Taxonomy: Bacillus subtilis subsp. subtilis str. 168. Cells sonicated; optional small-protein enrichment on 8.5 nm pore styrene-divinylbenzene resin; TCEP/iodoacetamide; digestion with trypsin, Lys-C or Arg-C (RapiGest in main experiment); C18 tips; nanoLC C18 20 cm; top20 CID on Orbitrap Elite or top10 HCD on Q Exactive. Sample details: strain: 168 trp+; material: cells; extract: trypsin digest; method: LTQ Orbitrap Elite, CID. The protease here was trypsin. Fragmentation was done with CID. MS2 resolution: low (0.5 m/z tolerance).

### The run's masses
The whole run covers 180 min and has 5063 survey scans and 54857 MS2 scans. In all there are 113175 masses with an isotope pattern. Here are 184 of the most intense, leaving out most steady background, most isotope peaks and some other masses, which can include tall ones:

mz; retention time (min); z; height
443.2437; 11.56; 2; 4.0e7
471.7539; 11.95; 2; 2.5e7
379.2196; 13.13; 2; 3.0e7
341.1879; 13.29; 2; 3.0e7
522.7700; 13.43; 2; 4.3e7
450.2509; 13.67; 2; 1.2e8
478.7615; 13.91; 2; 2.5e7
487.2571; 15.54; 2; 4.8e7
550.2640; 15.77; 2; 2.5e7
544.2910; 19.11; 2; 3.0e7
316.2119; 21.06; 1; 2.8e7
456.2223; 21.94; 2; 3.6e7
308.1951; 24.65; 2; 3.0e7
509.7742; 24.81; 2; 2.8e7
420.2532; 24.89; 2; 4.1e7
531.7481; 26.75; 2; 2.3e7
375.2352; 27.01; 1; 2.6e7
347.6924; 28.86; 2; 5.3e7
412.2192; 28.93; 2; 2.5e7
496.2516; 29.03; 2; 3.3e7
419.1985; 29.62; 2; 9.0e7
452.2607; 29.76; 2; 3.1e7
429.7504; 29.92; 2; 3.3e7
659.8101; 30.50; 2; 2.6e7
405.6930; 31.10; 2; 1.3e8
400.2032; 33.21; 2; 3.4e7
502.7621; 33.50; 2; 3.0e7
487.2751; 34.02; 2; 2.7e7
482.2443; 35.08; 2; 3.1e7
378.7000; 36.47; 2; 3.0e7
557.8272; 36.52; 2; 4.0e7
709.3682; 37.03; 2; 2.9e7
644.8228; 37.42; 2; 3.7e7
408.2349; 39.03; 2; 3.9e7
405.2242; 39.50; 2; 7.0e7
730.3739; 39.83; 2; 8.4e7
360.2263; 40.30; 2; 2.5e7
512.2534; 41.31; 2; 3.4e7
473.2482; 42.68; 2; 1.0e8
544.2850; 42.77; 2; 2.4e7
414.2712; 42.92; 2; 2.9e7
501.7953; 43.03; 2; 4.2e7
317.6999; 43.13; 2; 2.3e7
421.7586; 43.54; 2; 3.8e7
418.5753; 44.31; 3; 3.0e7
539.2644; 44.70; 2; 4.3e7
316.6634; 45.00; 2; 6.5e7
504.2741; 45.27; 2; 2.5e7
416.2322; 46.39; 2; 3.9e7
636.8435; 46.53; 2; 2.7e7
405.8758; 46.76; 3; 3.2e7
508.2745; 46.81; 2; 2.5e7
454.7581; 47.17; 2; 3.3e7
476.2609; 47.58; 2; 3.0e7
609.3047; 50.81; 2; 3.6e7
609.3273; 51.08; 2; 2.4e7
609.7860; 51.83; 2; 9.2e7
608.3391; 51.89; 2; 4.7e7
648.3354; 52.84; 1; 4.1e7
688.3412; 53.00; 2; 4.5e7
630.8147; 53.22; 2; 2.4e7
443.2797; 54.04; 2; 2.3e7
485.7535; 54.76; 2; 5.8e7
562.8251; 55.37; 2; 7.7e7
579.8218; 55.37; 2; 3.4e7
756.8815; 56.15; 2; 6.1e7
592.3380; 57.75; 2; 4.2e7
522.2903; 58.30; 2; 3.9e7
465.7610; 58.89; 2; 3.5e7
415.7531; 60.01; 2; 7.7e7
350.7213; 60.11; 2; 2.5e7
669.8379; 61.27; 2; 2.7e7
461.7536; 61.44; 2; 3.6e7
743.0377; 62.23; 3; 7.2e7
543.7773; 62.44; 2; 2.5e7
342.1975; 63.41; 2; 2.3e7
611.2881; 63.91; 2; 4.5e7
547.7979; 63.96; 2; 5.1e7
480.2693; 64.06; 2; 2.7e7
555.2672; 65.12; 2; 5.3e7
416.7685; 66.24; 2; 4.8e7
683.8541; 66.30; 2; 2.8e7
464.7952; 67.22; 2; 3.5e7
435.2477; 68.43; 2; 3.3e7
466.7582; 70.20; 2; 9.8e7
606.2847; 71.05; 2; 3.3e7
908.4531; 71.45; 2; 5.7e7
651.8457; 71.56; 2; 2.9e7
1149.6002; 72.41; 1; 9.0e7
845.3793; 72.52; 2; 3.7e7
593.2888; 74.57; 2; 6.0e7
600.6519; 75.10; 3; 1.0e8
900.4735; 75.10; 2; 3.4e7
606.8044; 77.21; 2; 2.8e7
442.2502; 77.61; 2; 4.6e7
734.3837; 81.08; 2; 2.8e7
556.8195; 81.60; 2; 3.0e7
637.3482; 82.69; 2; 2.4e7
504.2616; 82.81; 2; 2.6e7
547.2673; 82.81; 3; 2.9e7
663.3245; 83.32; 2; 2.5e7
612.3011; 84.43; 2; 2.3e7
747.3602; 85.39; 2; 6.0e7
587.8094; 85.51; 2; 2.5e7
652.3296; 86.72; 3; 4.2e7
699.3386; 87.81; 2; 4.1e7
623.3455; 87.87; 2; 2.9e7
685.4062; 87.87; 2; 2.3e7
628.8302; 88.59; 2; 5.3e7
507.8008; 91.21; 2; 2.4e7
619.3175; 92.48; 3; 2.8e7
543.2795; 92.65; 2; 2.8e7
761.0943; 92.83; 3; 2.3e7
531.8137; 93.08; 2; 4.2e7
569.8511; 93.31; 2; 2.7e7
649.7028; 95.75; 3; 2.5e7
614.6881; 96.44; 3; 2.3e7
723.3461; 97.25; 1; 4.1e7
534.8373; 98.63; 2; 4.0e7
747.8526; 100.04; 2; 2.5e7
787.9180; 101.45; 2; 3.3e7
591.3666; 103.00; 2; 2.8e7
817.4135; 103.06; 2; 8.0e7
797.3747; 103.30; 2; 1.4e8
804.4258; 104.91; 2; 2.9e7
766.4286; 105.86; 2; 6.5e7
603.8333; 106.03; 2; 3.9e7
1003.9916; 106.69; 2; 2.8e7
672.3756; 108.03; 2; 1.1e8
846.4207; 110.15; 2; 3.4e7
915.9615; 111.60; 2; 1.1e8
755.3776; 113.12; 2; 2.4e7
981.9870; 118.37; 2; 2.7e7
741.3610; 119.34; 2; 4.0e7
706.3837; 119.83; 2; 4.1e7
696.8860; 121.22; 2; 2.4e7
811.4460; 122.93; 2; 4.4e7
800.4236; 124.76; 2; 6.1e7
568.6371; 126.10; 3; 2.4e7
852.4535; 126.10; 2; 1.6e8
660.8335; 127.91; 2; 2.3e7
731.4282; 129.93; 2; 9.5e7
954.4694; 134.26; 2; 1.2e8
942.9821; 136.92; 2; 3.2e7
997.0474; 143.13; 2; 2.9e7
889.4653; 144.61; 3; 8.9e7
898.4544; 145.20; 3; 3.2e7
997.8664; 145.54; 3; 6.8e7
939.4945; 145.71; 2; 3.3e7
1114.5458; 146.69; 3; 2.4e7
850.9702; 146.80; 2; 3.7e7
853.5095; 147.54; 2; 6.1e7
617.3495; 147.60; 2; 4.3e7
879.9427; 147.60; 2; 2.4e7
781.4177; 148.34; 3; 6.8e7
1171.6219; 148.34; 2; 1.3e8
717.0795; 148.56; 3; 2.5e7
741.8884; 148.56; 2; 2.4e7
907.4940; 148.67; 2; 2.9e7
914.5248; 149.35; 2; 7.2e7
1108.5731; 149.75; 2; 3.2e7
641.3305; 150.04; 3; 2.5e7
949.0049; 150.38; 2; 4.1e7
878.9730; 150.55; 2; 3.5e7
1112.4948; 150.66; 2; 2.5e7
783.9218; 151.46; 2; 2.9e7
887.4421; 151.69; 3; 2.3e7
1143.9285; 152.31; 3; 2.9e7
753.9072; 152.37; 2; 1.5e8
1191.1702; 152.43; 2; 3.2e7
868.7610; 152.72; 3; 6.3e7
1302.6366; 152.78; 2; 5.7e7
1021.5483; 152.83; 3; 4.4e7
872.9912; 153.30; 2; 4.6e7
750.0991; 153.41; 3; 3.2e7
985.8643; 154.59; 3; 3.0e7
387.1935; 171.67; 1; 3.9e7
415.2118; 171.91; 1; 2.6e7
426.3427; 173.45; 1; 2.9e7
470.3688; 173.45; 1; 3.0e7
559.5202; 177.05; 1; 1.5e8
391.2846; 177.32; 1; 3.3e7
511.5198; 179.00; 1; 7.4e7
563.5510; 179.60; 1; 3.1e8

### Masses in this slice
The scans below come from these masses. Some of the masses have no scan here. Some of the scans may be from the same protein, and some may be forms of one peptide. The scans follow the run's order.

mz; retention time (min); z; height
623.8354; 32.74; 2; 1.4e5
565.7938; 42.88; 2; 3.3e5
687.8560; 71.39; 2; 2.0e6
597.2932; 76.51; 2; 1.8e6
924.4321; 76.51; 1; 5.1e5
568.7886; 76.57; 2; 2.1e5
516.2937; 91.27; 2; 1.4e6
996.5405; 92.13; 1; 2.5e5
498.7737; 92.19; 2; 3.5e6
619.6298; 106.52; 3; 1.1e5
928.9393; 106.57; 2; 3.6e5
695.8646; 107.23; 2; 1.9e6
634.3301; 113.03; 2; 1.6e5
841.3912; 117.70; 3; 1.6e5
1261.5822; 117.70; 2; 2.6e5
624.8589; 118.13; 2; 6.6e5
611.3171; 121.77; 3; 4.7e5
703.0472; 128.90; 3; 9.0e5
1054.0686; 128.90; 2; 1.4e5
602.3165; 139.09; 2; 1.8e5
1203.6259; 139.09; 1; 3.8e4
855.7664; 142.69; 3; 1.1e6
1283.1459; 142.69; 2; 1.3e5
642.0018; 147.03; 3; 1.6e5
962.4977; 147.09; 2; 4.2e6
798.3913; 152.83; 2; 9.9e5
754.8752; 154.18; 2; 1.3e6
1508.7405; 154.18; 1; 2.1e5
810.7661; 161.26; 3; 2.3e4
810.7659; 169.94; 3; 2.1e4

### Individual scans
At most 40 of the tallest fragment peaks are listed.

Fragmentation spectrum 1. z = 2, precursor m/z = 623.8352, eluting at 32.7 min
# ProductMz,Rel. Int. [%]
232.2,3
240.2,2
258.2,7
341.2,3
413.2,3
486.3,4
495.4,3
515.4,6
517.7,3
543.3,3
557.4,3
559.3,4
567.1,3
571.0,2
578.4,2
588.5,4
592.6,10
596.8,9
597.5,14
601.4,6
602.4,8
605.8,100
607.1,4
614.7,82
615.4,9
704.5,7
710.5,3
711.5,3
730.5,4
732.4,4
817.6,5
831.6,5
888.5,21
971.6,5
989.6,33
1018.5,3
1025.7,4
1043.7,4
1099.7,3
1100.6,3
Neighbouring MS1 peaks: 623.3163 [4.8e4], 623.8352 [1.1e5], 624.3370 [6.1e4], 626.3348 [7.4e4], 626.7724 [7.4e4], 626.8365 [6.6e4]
Candidates: {"(cam)-VTTGTQSPTLGK": "likely, 65%"}
Peak labels: 515.4 y5, 602.4 y6, 730.5 y7, 831.6 y8, 888.5 y9, 989.6 y10, 495.4 y10++, 258.2 b2, 732.4 b7, 1043.7 b10, 1100.6 b11, 971.6 y10-H2O, 240.2 b2-H2O, 341.2 b3-H2O, 1025.7 b10-H2O, 704.5 a7, 614.7 prec-H2O++

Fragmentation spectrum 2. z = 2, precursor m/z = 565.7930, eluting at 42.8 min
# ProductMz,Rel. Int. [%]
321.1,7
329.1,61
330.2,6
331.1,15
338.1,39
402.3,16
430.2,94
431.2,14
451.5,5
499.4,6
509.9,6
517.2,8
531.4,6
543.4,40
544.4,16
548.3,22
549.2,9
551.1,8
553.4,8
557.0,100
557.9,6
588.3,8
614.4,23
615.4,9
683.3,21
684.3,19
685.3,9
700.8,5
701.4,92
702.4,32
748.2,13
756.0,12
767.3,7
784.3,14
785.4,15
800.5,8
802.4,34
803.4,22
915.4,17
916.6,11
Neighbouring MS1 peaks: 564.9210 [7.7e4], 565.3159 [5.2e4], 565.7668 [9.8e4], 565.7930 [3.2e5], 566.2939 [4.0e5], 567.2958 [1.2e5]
Candidates: {"TNDVSALTPGR": "confident, 99%"}
Peak labels: 329.1 y3, 543.4 y5, 614.4 y6, 701.4 y7, 800.5 y8, 915.4 y9, 331.1 b3, 517.2 b5, 588.3 b6, 802.4 b8, 499.4 b5-H2O, 784.3 b8-H2O, 785.4 b8-NH3, 402.3 a4, 430.2 y4 or b4, 683.3 b7-H2O or y7-H2O, 557.0 prec-H2O++, 544.4 y5 13C, 615.4 y6 13C, 702.4 y7 13C, 803.4 b8 13C

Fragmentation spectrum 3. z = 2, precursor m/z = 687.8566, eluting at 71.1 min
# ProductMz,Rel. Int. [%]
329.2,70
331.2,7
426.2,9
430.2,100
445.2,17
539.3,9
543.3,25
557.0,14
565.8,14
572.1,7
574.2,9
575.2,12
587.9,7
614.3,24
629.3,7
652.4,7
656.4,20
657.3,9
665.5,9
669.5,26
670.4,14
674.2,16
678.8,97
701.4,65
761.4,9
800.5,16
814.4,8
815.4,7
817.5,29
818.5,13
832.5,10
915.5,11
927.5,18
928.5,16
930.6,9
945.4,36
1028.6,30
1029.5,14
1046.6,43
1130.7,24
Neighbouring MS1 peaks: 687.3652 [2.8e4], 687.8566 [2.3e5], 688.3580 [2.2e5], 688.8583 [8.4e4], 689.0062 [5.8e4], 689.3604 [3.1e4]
Against scan 2, the neutral mass is about 244.13 Da heavier. The peaks in common include that scan's y3, y5, y6, y7, y8 and y9. Shifted by that mass: that scan's b3 to 575.2 (b5 here), b5 to 761.4 (b7 here), b8 to 1046.6 (b10 here).
Candidates: {"LMTNDVSALTPGR": "confident, 99%"}
Peak labels: 329.2 y3, 430.2 y4, 543.3 y5, 614.3 y6, 701.4 y7, 800.5 y8, 915.5 y9, 1130.7 y11, 565.8 y11++, 575.2 b5, 674.2 b6, 761.4 b7, 945.4 b9, 1046.6 b10, 814.4 b8-H2O, 927.5 b9-H2O, 678.8 prec-H2O++

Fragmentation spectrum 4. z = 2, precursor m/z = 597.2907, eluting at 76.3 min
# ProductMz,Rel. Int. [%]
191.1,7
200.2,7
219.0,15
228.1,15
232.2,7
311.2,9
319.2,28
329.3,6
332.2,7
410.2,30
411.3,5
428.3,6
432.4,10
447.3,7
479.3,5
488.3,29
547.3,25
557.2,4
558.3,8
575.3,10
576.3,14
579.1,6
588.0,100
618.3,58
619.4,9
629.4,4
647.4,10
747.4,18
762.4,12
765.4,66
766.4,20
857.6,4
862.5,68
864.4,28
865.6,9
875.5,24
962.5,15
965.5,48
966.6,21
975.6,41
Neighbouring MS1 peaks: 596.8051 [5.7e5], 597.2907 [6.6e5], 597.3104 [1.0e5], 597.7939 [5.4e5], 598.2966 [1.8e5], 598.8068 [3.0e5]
Candidates: {"AFIDEADISGR": "probable, 90%"}
Peak labels: 232.2 y2, 319.2 y3, 432.4 y4, 547.3 y5, 618.3 y6, 747.4 y7, 862.5 y8, 975.6 y9, 488.3 y9++, 219.0 b2, 332.2 b3, 447.3 b4, 576.3 b5, 647.4 b6, 762.4 b7, 875.5 b8, 962.5 b9, 479.3 y9-H2O++, 558.3 b5-H2O, 629.4 b6-H2O, 857.6 b8-H2O, 191.1 a2, 588.0 prec-H2O++, 619.4 y6 13C

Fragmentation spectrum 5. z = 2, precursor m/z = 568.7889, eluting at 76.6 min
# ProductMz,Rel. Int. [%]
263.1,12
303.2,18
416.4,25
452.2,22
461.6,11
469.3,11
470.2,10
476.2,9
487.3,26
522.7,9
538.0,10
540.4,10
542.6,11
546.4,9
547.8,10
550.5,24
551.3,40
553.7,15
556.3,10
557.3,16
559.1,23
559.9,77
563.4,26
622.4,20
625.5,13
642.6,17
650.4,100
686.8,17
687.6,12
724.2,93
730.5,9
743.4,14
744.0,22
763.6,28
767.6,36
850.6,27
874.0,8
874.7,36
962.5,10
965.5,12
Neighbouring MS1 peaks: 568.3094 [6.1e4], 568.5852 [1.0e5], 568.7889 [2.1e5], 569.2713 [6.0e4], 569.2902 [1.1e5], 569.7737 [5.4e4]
Candidates: {"GNDSLSFLQR": "confident, 99%"}
Peak labels: 303.2 y2, 416.4 y3, 563.4 y4, 650.4 y5, 763.6 y6, 850.6 y7, 965.5 y8, 540.4 y9++, 487.3 b5, 962.5 b9, 469.3 b5-H2O, 556.3 b6-H2O, 557.3 b6-NH3, 546.4 y4-NH3 or a6, 559.9 prec-H2O++

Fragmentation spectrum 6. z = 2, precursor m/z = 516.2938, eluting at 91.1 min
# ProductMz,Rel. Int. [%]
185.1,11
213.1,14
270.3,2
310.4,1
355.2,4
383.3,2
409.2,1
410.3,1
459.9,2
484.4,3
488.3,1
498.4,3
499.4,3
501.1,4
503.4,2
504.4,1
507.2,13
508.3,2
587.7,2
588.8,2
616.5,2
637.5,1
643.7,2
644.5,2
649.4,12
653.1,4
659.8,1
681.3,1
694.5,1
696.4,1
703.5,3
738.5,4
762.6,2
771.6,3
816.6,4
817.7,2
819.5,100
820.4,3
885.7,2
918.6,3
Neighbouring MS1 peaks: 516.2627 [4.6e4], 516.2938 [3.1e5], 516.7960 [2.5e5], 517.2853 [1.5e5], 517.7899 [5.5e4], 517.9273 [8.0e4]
Candidates: {"LVGLEMIEK": "confident, 99%"}
Peak labels: 649.4 y5, 819.5 y7, 918.6 y8, 459.9 y8++, 213.1 b2, 383.3 b4, 503.4 y4-NH3, 738.5 b7-H2O, 185.1 a2, 484.4 a5, 507.2 prec-H2O++, 820.4 y7 13C

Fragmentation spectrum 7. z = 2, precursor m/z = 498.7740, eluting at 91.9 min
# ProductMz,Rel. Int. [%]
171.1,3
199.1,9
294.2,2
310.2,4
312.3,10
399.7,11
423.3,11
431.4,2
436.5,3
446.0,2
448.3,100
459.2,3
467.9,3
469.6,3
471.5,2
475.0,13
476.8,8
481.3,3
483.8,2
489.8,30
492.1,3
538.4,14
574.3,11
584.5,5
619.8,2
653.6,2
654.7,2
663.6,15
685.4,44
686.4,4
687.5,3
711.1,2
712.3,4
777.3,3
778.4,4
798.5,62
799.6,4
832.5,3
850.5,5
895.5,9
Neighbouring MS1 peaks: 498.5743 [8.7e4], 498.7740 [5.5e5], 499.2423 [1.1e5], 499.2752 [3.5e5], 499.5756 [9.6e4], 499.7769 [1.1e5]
Candidates: {"TPLFDLYK": "confident, 99%"}
Peak labels: 310.2 y2, 423.3 y3, 538.4 y4, 685.4 y5, 798.5 y6, 399.7 y6++, 895.5 y7, 448.3 y7++, 199.1 b2, 312.3 b3, 459.2 b4, 574.3 b5, 850.5 b7, 294.2 b3-H2O, 832.5 b7-H2O, 171.1 a2, 489.8 prec-H2O++, 686.4 y5 13C, 799.6 y6 13C

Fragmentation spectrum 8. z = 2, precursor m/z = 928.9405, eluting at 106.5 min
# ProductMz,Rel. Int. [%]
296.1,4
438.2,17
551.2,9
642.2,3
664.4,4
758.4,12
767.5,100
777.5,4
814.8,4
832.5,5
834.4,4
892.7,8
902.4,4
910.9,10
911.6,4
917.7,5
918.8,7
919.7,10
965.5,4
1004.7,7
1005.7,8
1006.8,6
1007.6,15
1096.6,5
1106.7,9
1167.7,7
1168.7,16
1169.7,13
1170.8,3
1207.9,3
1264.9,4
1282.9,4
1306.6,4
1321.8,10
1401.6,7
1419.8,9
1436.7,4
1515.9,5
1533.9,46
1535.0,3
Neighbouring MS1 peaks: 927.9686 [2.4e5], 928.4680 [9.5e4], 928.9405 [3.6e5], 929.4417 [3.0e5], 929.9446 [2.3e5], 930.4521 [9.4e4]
Candidates: {"C(cam)YPDGGTVDDLLIYQK": "confident, 99%"}
Peak labels: 438.2 y3, 551.2 y4, 664.4 y5, 777.5 y6, 892.7 y7, 1007.6 y8, 1106.7 y9, 1207.9 y10, 1264.9 y11, 1321.8 y12, 1436.7 y13, 1533.9 y14, 767.5 y14++, 965.5 b9, 1306.6 b12, 1419.8 b13, 1515.9 y14-H2O, 758.4 y14-H2O++, 832.5 b8-H2O, 1401.6 b13-H2O, 296.1 a2, 919.7 prec-H2O++, 1535.0 y14 13C

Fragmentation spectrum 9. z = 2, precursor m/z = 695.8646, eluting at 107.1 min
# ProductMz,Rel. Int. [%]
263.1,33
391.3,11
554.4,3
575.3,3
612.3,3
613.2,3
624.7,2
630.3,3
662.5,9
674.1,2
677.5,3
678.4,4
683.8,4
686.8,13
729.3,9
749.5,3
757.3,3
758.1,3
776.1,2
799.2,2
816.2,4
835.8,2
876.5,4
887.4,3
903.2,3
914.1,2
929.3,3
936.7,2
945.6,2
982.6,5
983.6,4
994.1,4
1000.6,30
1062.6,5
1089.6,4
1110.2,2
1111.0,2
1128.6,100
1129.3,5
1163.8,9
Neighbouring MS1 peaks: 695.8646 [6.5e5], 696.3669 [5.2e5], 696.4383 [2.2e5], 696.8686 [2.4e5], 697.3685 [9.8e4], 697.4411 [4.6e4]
Candidates: {"NLTDADVSALKPF": "confident, 99%"}
Peak labels: 263.1 y2, 391.3 y3, 575.3 y5, 662.5 y6, 876.5 y8, 1062.6 y10, 1163.8 y11, 630.3 b6, 729.3 b7, 887.4 b9, 1000.6 b10, 1128.6 b11, 612.3 b6-H2O, 613.2 b6-NH3, 982.6 b10-H2O, 686.8 prec-H2O++

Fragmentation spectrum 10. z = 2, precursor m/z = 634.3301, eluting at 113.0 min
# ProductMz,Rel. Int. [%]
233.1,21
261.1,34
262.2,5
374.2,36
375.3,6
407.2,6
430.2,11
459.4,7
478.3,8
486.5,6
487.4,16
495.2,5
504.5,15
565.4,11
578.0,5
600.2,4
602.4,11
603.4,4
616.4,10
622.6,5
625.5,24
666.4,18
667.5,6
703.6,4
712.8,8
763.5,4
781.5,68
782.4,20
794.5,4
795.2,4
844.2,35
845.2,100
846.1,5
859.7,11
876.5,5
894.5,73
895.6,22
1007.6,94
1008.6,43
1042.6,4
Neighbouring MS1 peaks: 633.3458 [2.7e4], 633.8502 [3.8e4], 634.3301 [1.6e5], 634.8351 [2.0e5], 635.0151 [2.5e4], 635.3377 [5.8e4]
Candidates: {"LFLLDTSAMEK": "probable, 90%"}
Peak labels: 407.2 y3, 478.3 y4, 565.4 y5, 666.4 y6, 781.5 y7, 894.5 y8, 1007.6 y9, 504.5 y9++, 578.0 y10++, 261.1 b2, 374.2 b3, 487.4 b4, 602.4 b5, 703.6 b6, 763.5 y7-H2O, 876.5 y8-H2O, 233.1 a2, 459.4 a4, 625.5 prec-H2O++, 375.3 b3 13C, 603.4 b5 13C, 667.5 y6 13C, 782.4 y7 13C, 895.6 y8 13C, 1008.6 y9 13C

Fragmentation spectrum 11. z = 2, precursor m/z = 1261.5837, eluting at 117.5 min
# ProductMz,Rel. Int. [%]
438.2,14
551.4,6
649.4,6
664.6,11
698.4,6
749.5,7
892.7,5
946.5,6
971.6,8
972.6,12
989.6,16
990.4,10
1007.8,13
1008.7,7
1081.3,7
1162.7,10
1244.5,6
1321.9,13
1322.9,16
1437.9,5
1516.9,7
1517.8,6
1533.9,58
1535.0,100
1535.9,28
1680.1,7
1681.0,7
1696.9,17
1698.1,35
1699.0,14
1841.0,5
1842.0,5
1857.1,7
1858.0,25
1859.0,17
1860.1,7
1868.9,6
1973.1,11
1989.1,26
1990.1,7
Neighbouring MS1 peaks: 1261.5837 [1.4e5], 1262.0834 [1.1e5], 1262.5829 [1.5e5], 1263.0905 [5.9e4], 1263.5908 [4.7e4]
Against scan 8, the neutral mass is about 665.29 Da heavier. The peaks in common include that scan's y3, y4, y5, y7, y8, y12 and y14.
Candidates: {"AQYTAMC(cam)YPDGGTVDDLLIYQK": "probable, 90%"}
Peak labels: 438.2 y3, 551.4 y4, 664.6 y5, 892.7 y7, 1007.8 y8, 1321.9 y12, 1533.9 y14, 1696.9 y15, 1857.1 y16, 989.6 b8, 1516.9 y14-NH3, 649.4 b6-NH3, 971.6 b8-H2O, 972.6 b8-NH3, 1841.0 b17-H2O, 990.4 b8 13C, 1008.7 y8 13C, 1517.8 y14-NH3 13C

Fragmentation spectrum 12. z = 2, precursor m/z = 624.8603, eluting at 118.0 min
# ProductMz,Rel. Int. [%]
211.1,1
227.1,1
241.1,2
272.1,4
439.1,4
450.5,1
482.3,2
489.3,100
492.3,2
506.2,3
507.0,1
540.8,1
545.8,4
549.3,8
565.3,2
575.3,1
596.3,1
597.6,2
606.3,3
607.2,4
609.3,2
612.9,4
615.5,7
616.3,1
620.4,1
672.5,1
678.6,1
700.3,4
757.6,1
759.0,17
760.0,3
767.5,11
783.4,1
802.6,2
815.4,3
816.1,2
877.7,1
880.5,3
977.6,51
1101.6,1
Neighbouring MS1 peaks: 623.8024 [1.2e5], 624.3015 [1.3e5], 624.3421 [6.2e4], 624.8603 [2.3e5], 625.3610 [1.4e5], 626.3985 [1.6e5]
Candidates: {"TGIPIFAGGFIR": "confident, 99%"}
Peak labels: 492.3 y4, 549.3 y5, 767.5 y7, 880.5 y8, 977.6 y9, 489.3 y9++, 545.8 y10++, 272.1 b3, 700.3 b7

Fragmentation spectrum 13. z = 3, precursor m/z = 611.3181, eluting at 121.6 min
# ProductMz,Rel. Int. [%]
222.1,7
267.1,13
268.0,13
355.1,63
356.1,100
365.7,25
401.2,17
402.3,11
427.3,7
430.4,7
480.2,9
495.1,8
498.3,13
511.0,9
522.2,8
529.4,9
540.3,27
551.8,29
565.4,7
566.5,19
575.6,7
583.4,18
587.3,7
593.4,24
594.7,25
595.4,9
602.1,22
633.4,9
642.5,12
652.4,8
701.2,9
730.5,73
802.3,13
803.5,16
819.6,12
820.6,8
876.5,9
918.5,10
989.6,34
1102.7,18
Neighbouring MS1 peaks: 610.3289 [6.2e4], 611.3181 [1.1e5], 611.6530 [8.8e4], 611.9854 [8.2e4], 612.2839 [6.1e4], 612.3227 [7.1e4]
Candidates: {"IIDAGDAYGLIPC(cam)GLGAR": "probable, 90%"}
Peak labels: 633.4 y6, 730.5 y7, 365.7 y7++, 803.5 y16++, 819.6 b8, 876.5 b9, 989.6 b10, 1102.7 b11, 551.8 b11++, 820.6 b8 13C

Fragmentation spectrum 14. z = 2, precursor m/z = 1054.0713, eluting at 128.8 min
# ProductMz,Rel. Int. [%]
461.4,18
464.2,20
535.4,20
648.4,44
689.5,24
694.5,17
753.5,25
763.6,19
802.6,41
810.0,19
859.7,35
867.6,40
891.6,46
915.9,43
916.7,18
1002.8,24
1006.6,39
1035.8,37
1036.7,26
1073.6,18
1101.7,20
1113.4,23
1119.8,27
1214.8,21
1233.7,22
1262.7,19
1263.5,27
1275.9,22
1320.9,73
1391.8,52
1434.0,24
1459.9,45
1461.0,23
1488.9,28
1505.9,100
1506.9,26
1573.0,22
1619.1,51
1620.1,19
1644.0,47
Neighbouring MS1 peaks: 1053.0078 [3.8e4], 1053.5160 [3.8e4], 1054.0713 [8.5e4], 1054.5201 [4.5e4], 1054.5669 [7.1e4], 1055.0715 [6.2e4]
Candidates: {"YLLVINASNIDKDLAWMK": "confident, 99%"}
Peak labels: 464.2 y3, 535.4 y4, 648.4 y5, 763.6 y6, 891.6 y7, 1006.6 y8, 1119.8 y9, 1233.7 y10, 1320.9 y11, 1391.8 y12, 1505.9 y13, 753.5 y13++, 1619.1 y14, 810.0 y14++, 859.7 y15++, 1101.7 b10, 1459.9 b13, 1573.0 b14, 1644.0 b15, 461.4 a4, 915.9 y16++ or b16++, 1461.0 b13 13C, 1506.9 y13 13C, 1620.1 y14 13C

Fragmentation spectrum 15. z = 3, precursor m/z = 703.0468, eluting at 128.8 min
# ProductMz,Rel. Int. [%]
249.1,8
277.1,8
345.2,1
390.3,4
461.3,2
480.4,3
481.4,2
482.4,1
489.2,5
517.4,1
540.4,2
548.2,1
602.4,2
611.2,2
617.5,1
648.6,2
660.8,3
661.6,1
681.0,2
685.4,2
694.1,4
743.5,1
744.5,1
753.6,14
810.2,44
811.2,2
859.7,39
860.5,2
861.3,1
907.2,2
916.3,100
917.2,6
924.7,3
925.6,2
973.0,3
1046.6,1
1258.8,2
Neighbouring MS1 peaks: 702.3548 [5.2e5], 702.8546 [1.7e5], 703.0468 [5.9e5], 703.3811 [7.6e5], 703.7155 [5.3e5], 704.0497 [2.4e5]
Same neutral mass as scan 14, in a different charge state and at about the same time. The peaks in common include scan 14's y13++, y14++ and y15++.
Candidates: {"YLLVINASNIDKDLAWMK": "probable, 90%"}
Peak labels: 660.8 y11++, 753.6 y13++, 810.2 y14++, 540.4 y14+++, 859.7 y15++, 916.3 y16++, 611.2 y16+++, 277.1 b2, 390.3 b3, 489.2 b4, 602.4 b5, 249.1 a2, 461.3 a4

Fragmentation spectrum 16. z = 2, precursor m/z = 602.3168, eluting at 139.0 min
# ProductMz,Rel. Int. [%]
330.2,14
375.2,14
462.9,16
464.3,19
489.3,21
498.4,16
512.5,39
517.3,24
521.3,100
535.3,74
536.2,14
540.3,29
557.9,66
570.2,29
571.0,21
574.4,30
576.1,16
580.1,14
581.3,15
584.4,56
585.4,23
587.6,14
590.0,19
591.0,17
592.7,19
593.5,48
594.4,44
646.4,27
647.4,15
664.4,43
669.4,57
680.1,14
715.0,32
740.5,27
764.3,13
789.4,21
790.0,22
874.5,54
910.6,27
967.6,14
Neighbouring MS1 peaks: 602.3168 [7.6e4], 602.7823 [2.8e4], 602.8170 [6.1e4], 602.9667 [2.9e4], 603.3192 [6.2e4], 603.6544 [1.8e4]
Candidates: {"DITPIEAGIGFA": "confident, 99%"}
Peak labels: 464.3 y5, 535.3 y6, 664.4 y7, 874.5 y9, 330.2 b3, 540.3 b5, 669.4 b6, 740.5 b7, 910.6 b9, 967.6 b10, 646.4 y7-H2O, 593.5 prec-H2O++, 536.2 y6 13C, 647.4 y7-H2O 13C

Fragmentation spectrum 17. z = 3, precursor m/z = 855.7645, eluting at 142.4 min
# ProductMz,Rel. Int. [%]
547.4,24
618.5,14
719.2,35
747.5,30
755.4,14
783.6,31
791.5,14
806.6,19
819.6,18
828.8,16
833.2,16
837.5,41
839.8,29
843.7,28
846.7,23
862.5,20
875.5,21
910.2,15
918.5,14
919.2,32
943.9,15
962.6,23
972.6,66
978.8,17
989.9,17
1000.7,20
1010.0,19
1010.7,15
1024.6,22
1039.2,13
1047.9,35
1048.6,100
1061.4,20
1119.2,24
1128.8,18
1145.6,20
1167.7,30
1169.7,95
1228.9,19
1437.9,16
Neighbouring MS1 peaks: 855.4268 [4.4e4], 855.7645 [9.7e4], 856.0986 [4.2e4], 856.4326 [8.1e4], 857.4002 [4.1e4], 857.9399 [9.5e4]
Relative to scan 9, the neutral mass is about 1174.56 Da heavier. The peaks in common include that scan's b10 and b11. Shifted by that mass: that scan's y2 to 1437.9 (y13 here).
Candidates: {"NLTDADVSALKPFAFIDEADISGR": "confident, 99%"}
Peak labels: 547.4 y5, 618.5 y6, 747.5 y7, 862.5 y8, 1437.9 y13, 719.2 y13++, 783.6 y14++, 875.5 y16++, 919.2 y17++, 1119.2 y21++, 1169.7 y22++, 1000.7 b10, 1128.8 b11, 1010.0 b19++, 1167.7 b22++, 843.7 b16-H2O++, 972.6 a10, 910.2 b17++ or y17-H2O++

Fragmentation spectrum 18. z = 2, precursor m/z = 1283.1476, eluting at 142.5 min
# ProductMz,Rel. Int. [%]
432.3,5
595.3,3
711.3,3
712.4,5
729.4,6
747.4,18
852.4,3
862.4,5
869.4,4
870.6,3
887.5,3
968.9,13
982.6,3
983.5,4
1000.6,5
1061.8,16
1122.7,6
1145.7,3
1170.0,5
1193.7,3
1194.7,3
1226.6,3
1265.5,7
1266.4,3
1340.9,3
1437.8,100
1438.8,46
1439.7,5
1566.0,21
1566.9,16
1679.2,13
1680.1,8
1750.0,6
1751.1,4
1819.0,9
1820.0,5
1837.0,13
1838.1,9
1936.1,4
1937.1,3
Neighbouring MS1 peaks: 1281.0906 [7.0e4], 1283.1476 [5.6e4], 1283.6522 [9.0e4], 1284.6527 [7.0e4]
The same neutral mass as scan 17, at another charge and at about the same time. Shared peaks include that scan's b10, y7, y8 and y13.
Candidates: {"NLTDADVSALKPFAFIDEADISGR": "confident, 99%"}
Peak labels: 432.3 y4, 747.4 y7, 862.4 y8, 1122.7 y10, 1193.7 y11, 1340.9 y12, 1437.8 y13, 1566.0 y14, 1679.2 y15, 1750.0 y16, 1837.0 y17, 1936.1 y18, 968.9 y18++, 1061.8 y20++, 729.4 b7, 887.5 b9, 1000.6 b10, 1819.0 b17, 711.3 b7-H2O, 712.4 b7-NH3, 869.4 b9-H2O, 982.6 b10-H2O, 983.5 b10-NH3, 1438.8 y13 13C, 1566.9 y14 13C, 1680.1 y15 13C, 1751.1 y16 13C, 1838.1 y17 13C, 1937.1 y18 13C

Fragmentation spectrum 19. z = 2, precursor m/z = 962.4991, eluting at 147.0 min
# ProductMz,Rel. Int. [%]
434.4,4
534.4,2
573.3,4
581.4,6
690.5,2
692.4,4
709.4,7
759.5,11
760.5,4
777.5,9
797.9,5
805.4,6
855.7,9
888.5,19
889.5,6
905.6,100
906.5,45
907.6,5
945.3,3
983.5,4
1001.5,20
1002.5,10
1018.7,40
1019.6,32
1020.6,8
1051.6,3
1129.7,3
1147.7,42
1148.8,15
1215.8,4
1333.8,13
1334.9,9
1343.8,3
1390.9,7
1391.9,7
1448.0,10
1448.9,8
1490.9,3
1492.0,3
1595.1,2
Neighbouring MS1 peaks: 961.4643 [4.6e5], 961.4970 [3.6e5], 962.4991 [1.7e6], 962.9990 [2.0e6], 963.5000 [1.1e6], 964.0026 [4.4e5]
Candidates: {"TIDFGGWELPVQFSSIK": "confident, 99%"}
Peak labels: 434.4 y4, 581.4 y5, 709.4 y6, 905.6 y8, 1018.7 y9, 1147.7 y10, 1333.8 y11, 1390.9 y12, 1448.0 y13, 855.7 y15++, 534.4 b5, 777.5 b7, 1215.8 b11, 1343.8 b12, 1490.9 b13, 692.4 y6-NH3, 1129.7 y10-H2O, 573.3 b6-H2O, 759.5 b7-H2O, 888.5 b8-H2O, 1001.5 b9-H2O, 889.5 b8-H2O 13C, 1002.5 b9-H2O 13C, 1148.8 y10 13C, 1334.9 y11 13C, 1391.9 y12 13C, 1448.9 y13 13C, 1492.0 b13 13C

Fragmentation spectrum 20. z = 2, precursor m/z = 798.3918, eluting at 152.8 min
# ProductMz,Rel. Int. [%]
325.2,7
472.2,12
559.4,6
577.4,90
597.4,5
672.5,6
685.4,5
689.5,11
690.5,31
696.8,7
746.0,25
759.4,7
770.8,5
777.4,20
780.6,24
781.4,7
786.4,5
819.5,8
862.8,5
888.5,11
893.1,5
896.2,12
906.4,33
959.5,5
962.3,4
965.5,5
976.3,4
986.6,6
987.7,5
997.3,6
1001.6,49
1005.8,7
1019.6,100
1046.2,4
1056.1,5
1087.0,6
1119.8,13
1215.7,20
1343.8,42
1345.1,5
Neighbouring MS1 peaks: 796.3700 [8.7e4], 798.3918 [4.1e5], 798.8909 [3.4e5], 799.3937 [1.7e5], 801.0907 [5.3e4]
Relative to scan 19, the neutral mass is about 328.21 Da lighter. The peaks in common include scan 19's b7, b11 and b12. Moved by the same mass: scan 19's y8 to 577.4 (y5 here), y9 to 690.5 (y6 here), y10 to 819.5 (y7 here), y13 to 1119.8 (y10 here).
Candidates: {"TIDFGGWELPVQFS": "confident, 99%"}
Peak labels: 577.4 y5, 690.5 y6, 819.5 y7, 1119.8 y10, 777.4 b7, 906.4 b8, 1019.6 b9, 1215.7 b11, 1343.8 b12, 559.4 y5-H2O, 672.5 y6-H2O, 759.4 b7-H2O, 888.5 b8-H2O, 1001.6 b9-H2O

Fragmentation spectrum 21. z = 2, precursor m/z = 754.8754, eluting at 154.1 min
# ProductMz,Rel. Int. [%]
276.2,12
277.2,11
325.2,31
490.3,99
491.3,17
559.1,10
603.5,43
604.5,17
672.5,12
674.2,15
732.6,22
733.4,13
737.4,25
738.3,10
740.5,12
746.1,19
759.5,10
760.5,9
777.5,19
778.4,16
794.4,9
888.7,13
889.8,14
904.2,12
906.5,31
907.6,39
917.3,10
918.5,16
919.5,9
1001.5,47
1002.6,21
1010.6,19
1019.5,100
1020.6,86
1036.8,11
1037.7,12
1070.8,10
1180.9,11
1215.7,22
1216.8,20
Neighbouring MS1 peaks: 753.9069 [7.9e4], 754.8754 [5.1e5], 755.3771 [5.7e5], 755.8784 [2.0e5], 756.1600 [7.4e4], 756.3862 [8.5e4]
Compared with scan 20, this peptide measures about 87.03 Da lighter. Recurring here: that scan's b7, b8, b9 and b11. Moved by the same mass: that scan's y5 to 490.3 (y4 here), y6 to 603.5 (y5 here), y7 to 732.6 (y6 here).
Candidates: {"TIDFGGWELPVQF": "probable, 90%"}
Peak labels: 490.3 y4, 603.5 y5, 732.6 y6, 918.5 y7, 777.5 b7, 906.5 b8, 1019.5 b9, 1215.7 b11, 276.2 y2-H2O, 1001.5 b9-H2O, 746.1 prec-H2O++, 491.3 y4 13C, 604.5 y5 13C, 733.4 y6 13C, 919.5 y7 13C, 1002.6 b9-H2O 13C, 1216.8 b11 13C

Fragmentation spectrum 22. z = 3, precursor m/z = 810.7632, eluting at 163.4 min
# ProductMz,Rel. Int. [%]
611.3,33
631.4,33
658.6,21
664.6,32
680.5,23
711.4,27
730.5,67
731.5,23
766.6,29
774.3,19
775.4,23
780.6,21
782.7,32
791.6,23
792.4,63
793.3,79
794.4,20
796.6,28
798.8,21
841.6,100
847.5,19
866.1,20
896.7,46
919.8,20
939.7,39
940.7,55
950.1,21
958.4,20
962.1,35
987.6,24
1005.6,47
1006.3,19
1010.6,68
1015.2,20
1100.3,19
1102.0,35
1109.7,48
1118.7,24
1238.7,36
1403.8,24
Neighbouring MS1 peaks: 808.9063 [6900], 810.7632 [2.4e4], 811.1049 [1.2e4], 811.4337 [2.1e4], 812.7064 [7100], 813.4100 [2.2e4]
Candidates: {"NVGLALIDSETSEIGTVVDVEIR via the M+1 peak": "likely, 65%"}
Peak labels: 631.4 y5, 730.5 y6, 987.6 y9, 774.3 y14++, 796.6 b8, 866.1 y16-H2O++, 841.6 b17-H2O++, 731.5 y6 13C

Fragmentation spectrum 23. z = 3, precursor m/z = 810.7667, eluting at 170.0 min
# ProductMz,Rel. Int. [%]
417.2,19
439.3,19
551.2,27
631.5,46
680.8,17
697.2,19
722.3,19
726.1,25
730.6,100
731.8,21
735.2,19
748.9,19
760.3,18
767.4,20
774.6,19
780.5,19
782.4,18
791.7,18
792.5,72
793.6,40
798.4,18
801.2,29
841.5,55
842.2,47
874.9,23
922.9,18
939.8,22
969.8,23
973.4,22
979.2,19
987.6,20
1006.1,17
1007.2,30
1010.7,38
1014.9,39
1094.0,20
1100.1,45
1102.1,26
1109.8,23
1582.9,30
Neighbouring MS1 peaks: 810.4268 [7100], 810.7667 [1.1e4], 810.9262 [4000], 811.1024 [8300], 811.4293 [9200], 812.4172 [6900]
Candidates: {"NVGLALIDSETSEIGTVVDVEIR via the M+1 peak": "probable, 90%"}
Peak labels: 417.2 y3, 631.5 y5, 730.6 y6, 987.6 y9, 874.9 y16++, 722.3 b14++, 801.2 b16++, 1007.2 b20++, 979.2 y18-H2O++, 1582.9 b16-H2O, 841.5 b17-H2O++, 551.2 y10++ or b6-NH3

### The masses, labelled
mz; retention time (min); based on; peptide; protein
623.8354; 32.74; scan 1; (cam)-VTTGTQSPTLGK (uncertain); gcvT, if the peptide is right
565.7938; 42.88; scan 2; TNDVSALTPGR; gcvT
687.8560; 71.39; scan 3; LMTNDVSALTPGR; gcvT
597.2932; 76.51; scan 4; AFIDEADISGR; gcvT
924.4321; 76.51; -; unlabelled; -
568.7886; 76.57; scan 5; GNDSLSFLQR; gcvT
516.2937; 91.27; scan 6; LVGLEMIEK; gcvT
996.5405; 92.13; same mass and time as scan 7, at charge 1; TPLFDLYK; gcvT
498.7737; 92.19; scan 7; TPLFDLYK; gcvT
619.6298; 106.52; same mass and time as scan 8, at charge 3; C(cam)YPDGGTVDDLLIYQK; gcvT
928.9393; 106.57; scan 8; C(cam)YPDGGTVDDLLIYQK; gcvT
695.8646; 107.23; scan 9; NLTDADVSALKPF; gcvT
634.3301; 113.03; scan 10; LFLLDTSAMEK; glpP
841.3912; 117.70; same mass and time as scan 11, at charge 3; AQYTAMC(cam)YPDGGTVDDLLIYQK; gcvT
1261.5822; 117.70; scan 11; AQYTAMC(cam)YPDGGTVDDLLIYQK; gcvT
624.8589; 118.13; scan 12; TGIPIFAGGFIR; glpP
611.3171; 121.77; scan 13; IIDAGDAYGLIPC(cam)GLGAR; gcvT
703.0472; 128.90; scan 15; YLLVINASNIDKDLAWMK; gcvT
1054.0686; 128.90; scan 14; YLLVINASNIDKDLAWMK; gcvT
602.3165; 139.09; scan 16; DITPIEAGIGFA; gcvT
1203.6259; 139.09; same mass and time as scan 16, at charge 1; DITPIEAGIGFA; gcvT
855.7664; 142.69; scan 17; NLTDADVSALKPFAFIDEADISGR; gcvT
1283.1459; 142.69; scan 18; NLTDADVSALKPFAFIDEADISGR; gcvT
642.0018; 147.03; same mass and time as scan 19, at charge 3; TIDFGGWELPVQFSSIK; gcvT
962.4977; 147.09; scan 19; TIDFGGWELPVQFSSIK; gcvT
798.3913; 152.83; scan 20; TIDFGGWELPVQFS; gcvT
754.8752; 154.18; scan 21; TIDFGGWELPVQF; gcvT
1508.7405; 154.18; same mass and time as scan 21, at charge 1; TIDFGGWELPVQF; gcvT
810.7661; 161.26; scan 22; NVGLALIDSETSEIGTVVDVEIR via the M+1 peak (uncertain); gcvT, if the peptide is right
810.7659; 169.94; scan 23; NVGLALIDSETSEIGTVVDVEIR via the M+1 peak; gcvT

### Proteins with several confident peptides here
- Scans 2, 3, 4, 5, 6, 7, 8, 9, 11, 13, 14, 15, 16, 17, 18, 19, 20, 21 and 23: 17 peptides of Aminomethyltransferase (gcvT, P54378). These scans cover residues 5-12, 18-34, 59-103, 108-125, 157-180, 211-228, 247-258, 285-293 and 324-346 of its 362 residues. Scans 1 and 22 may belong here too.
- Scans 10 and 12: 2 peptides of Glycerol uptake operon antiterminator regulatory protein (glpP, P30300). These scans cover residues 105-115 and 146-157 of its 192 residues.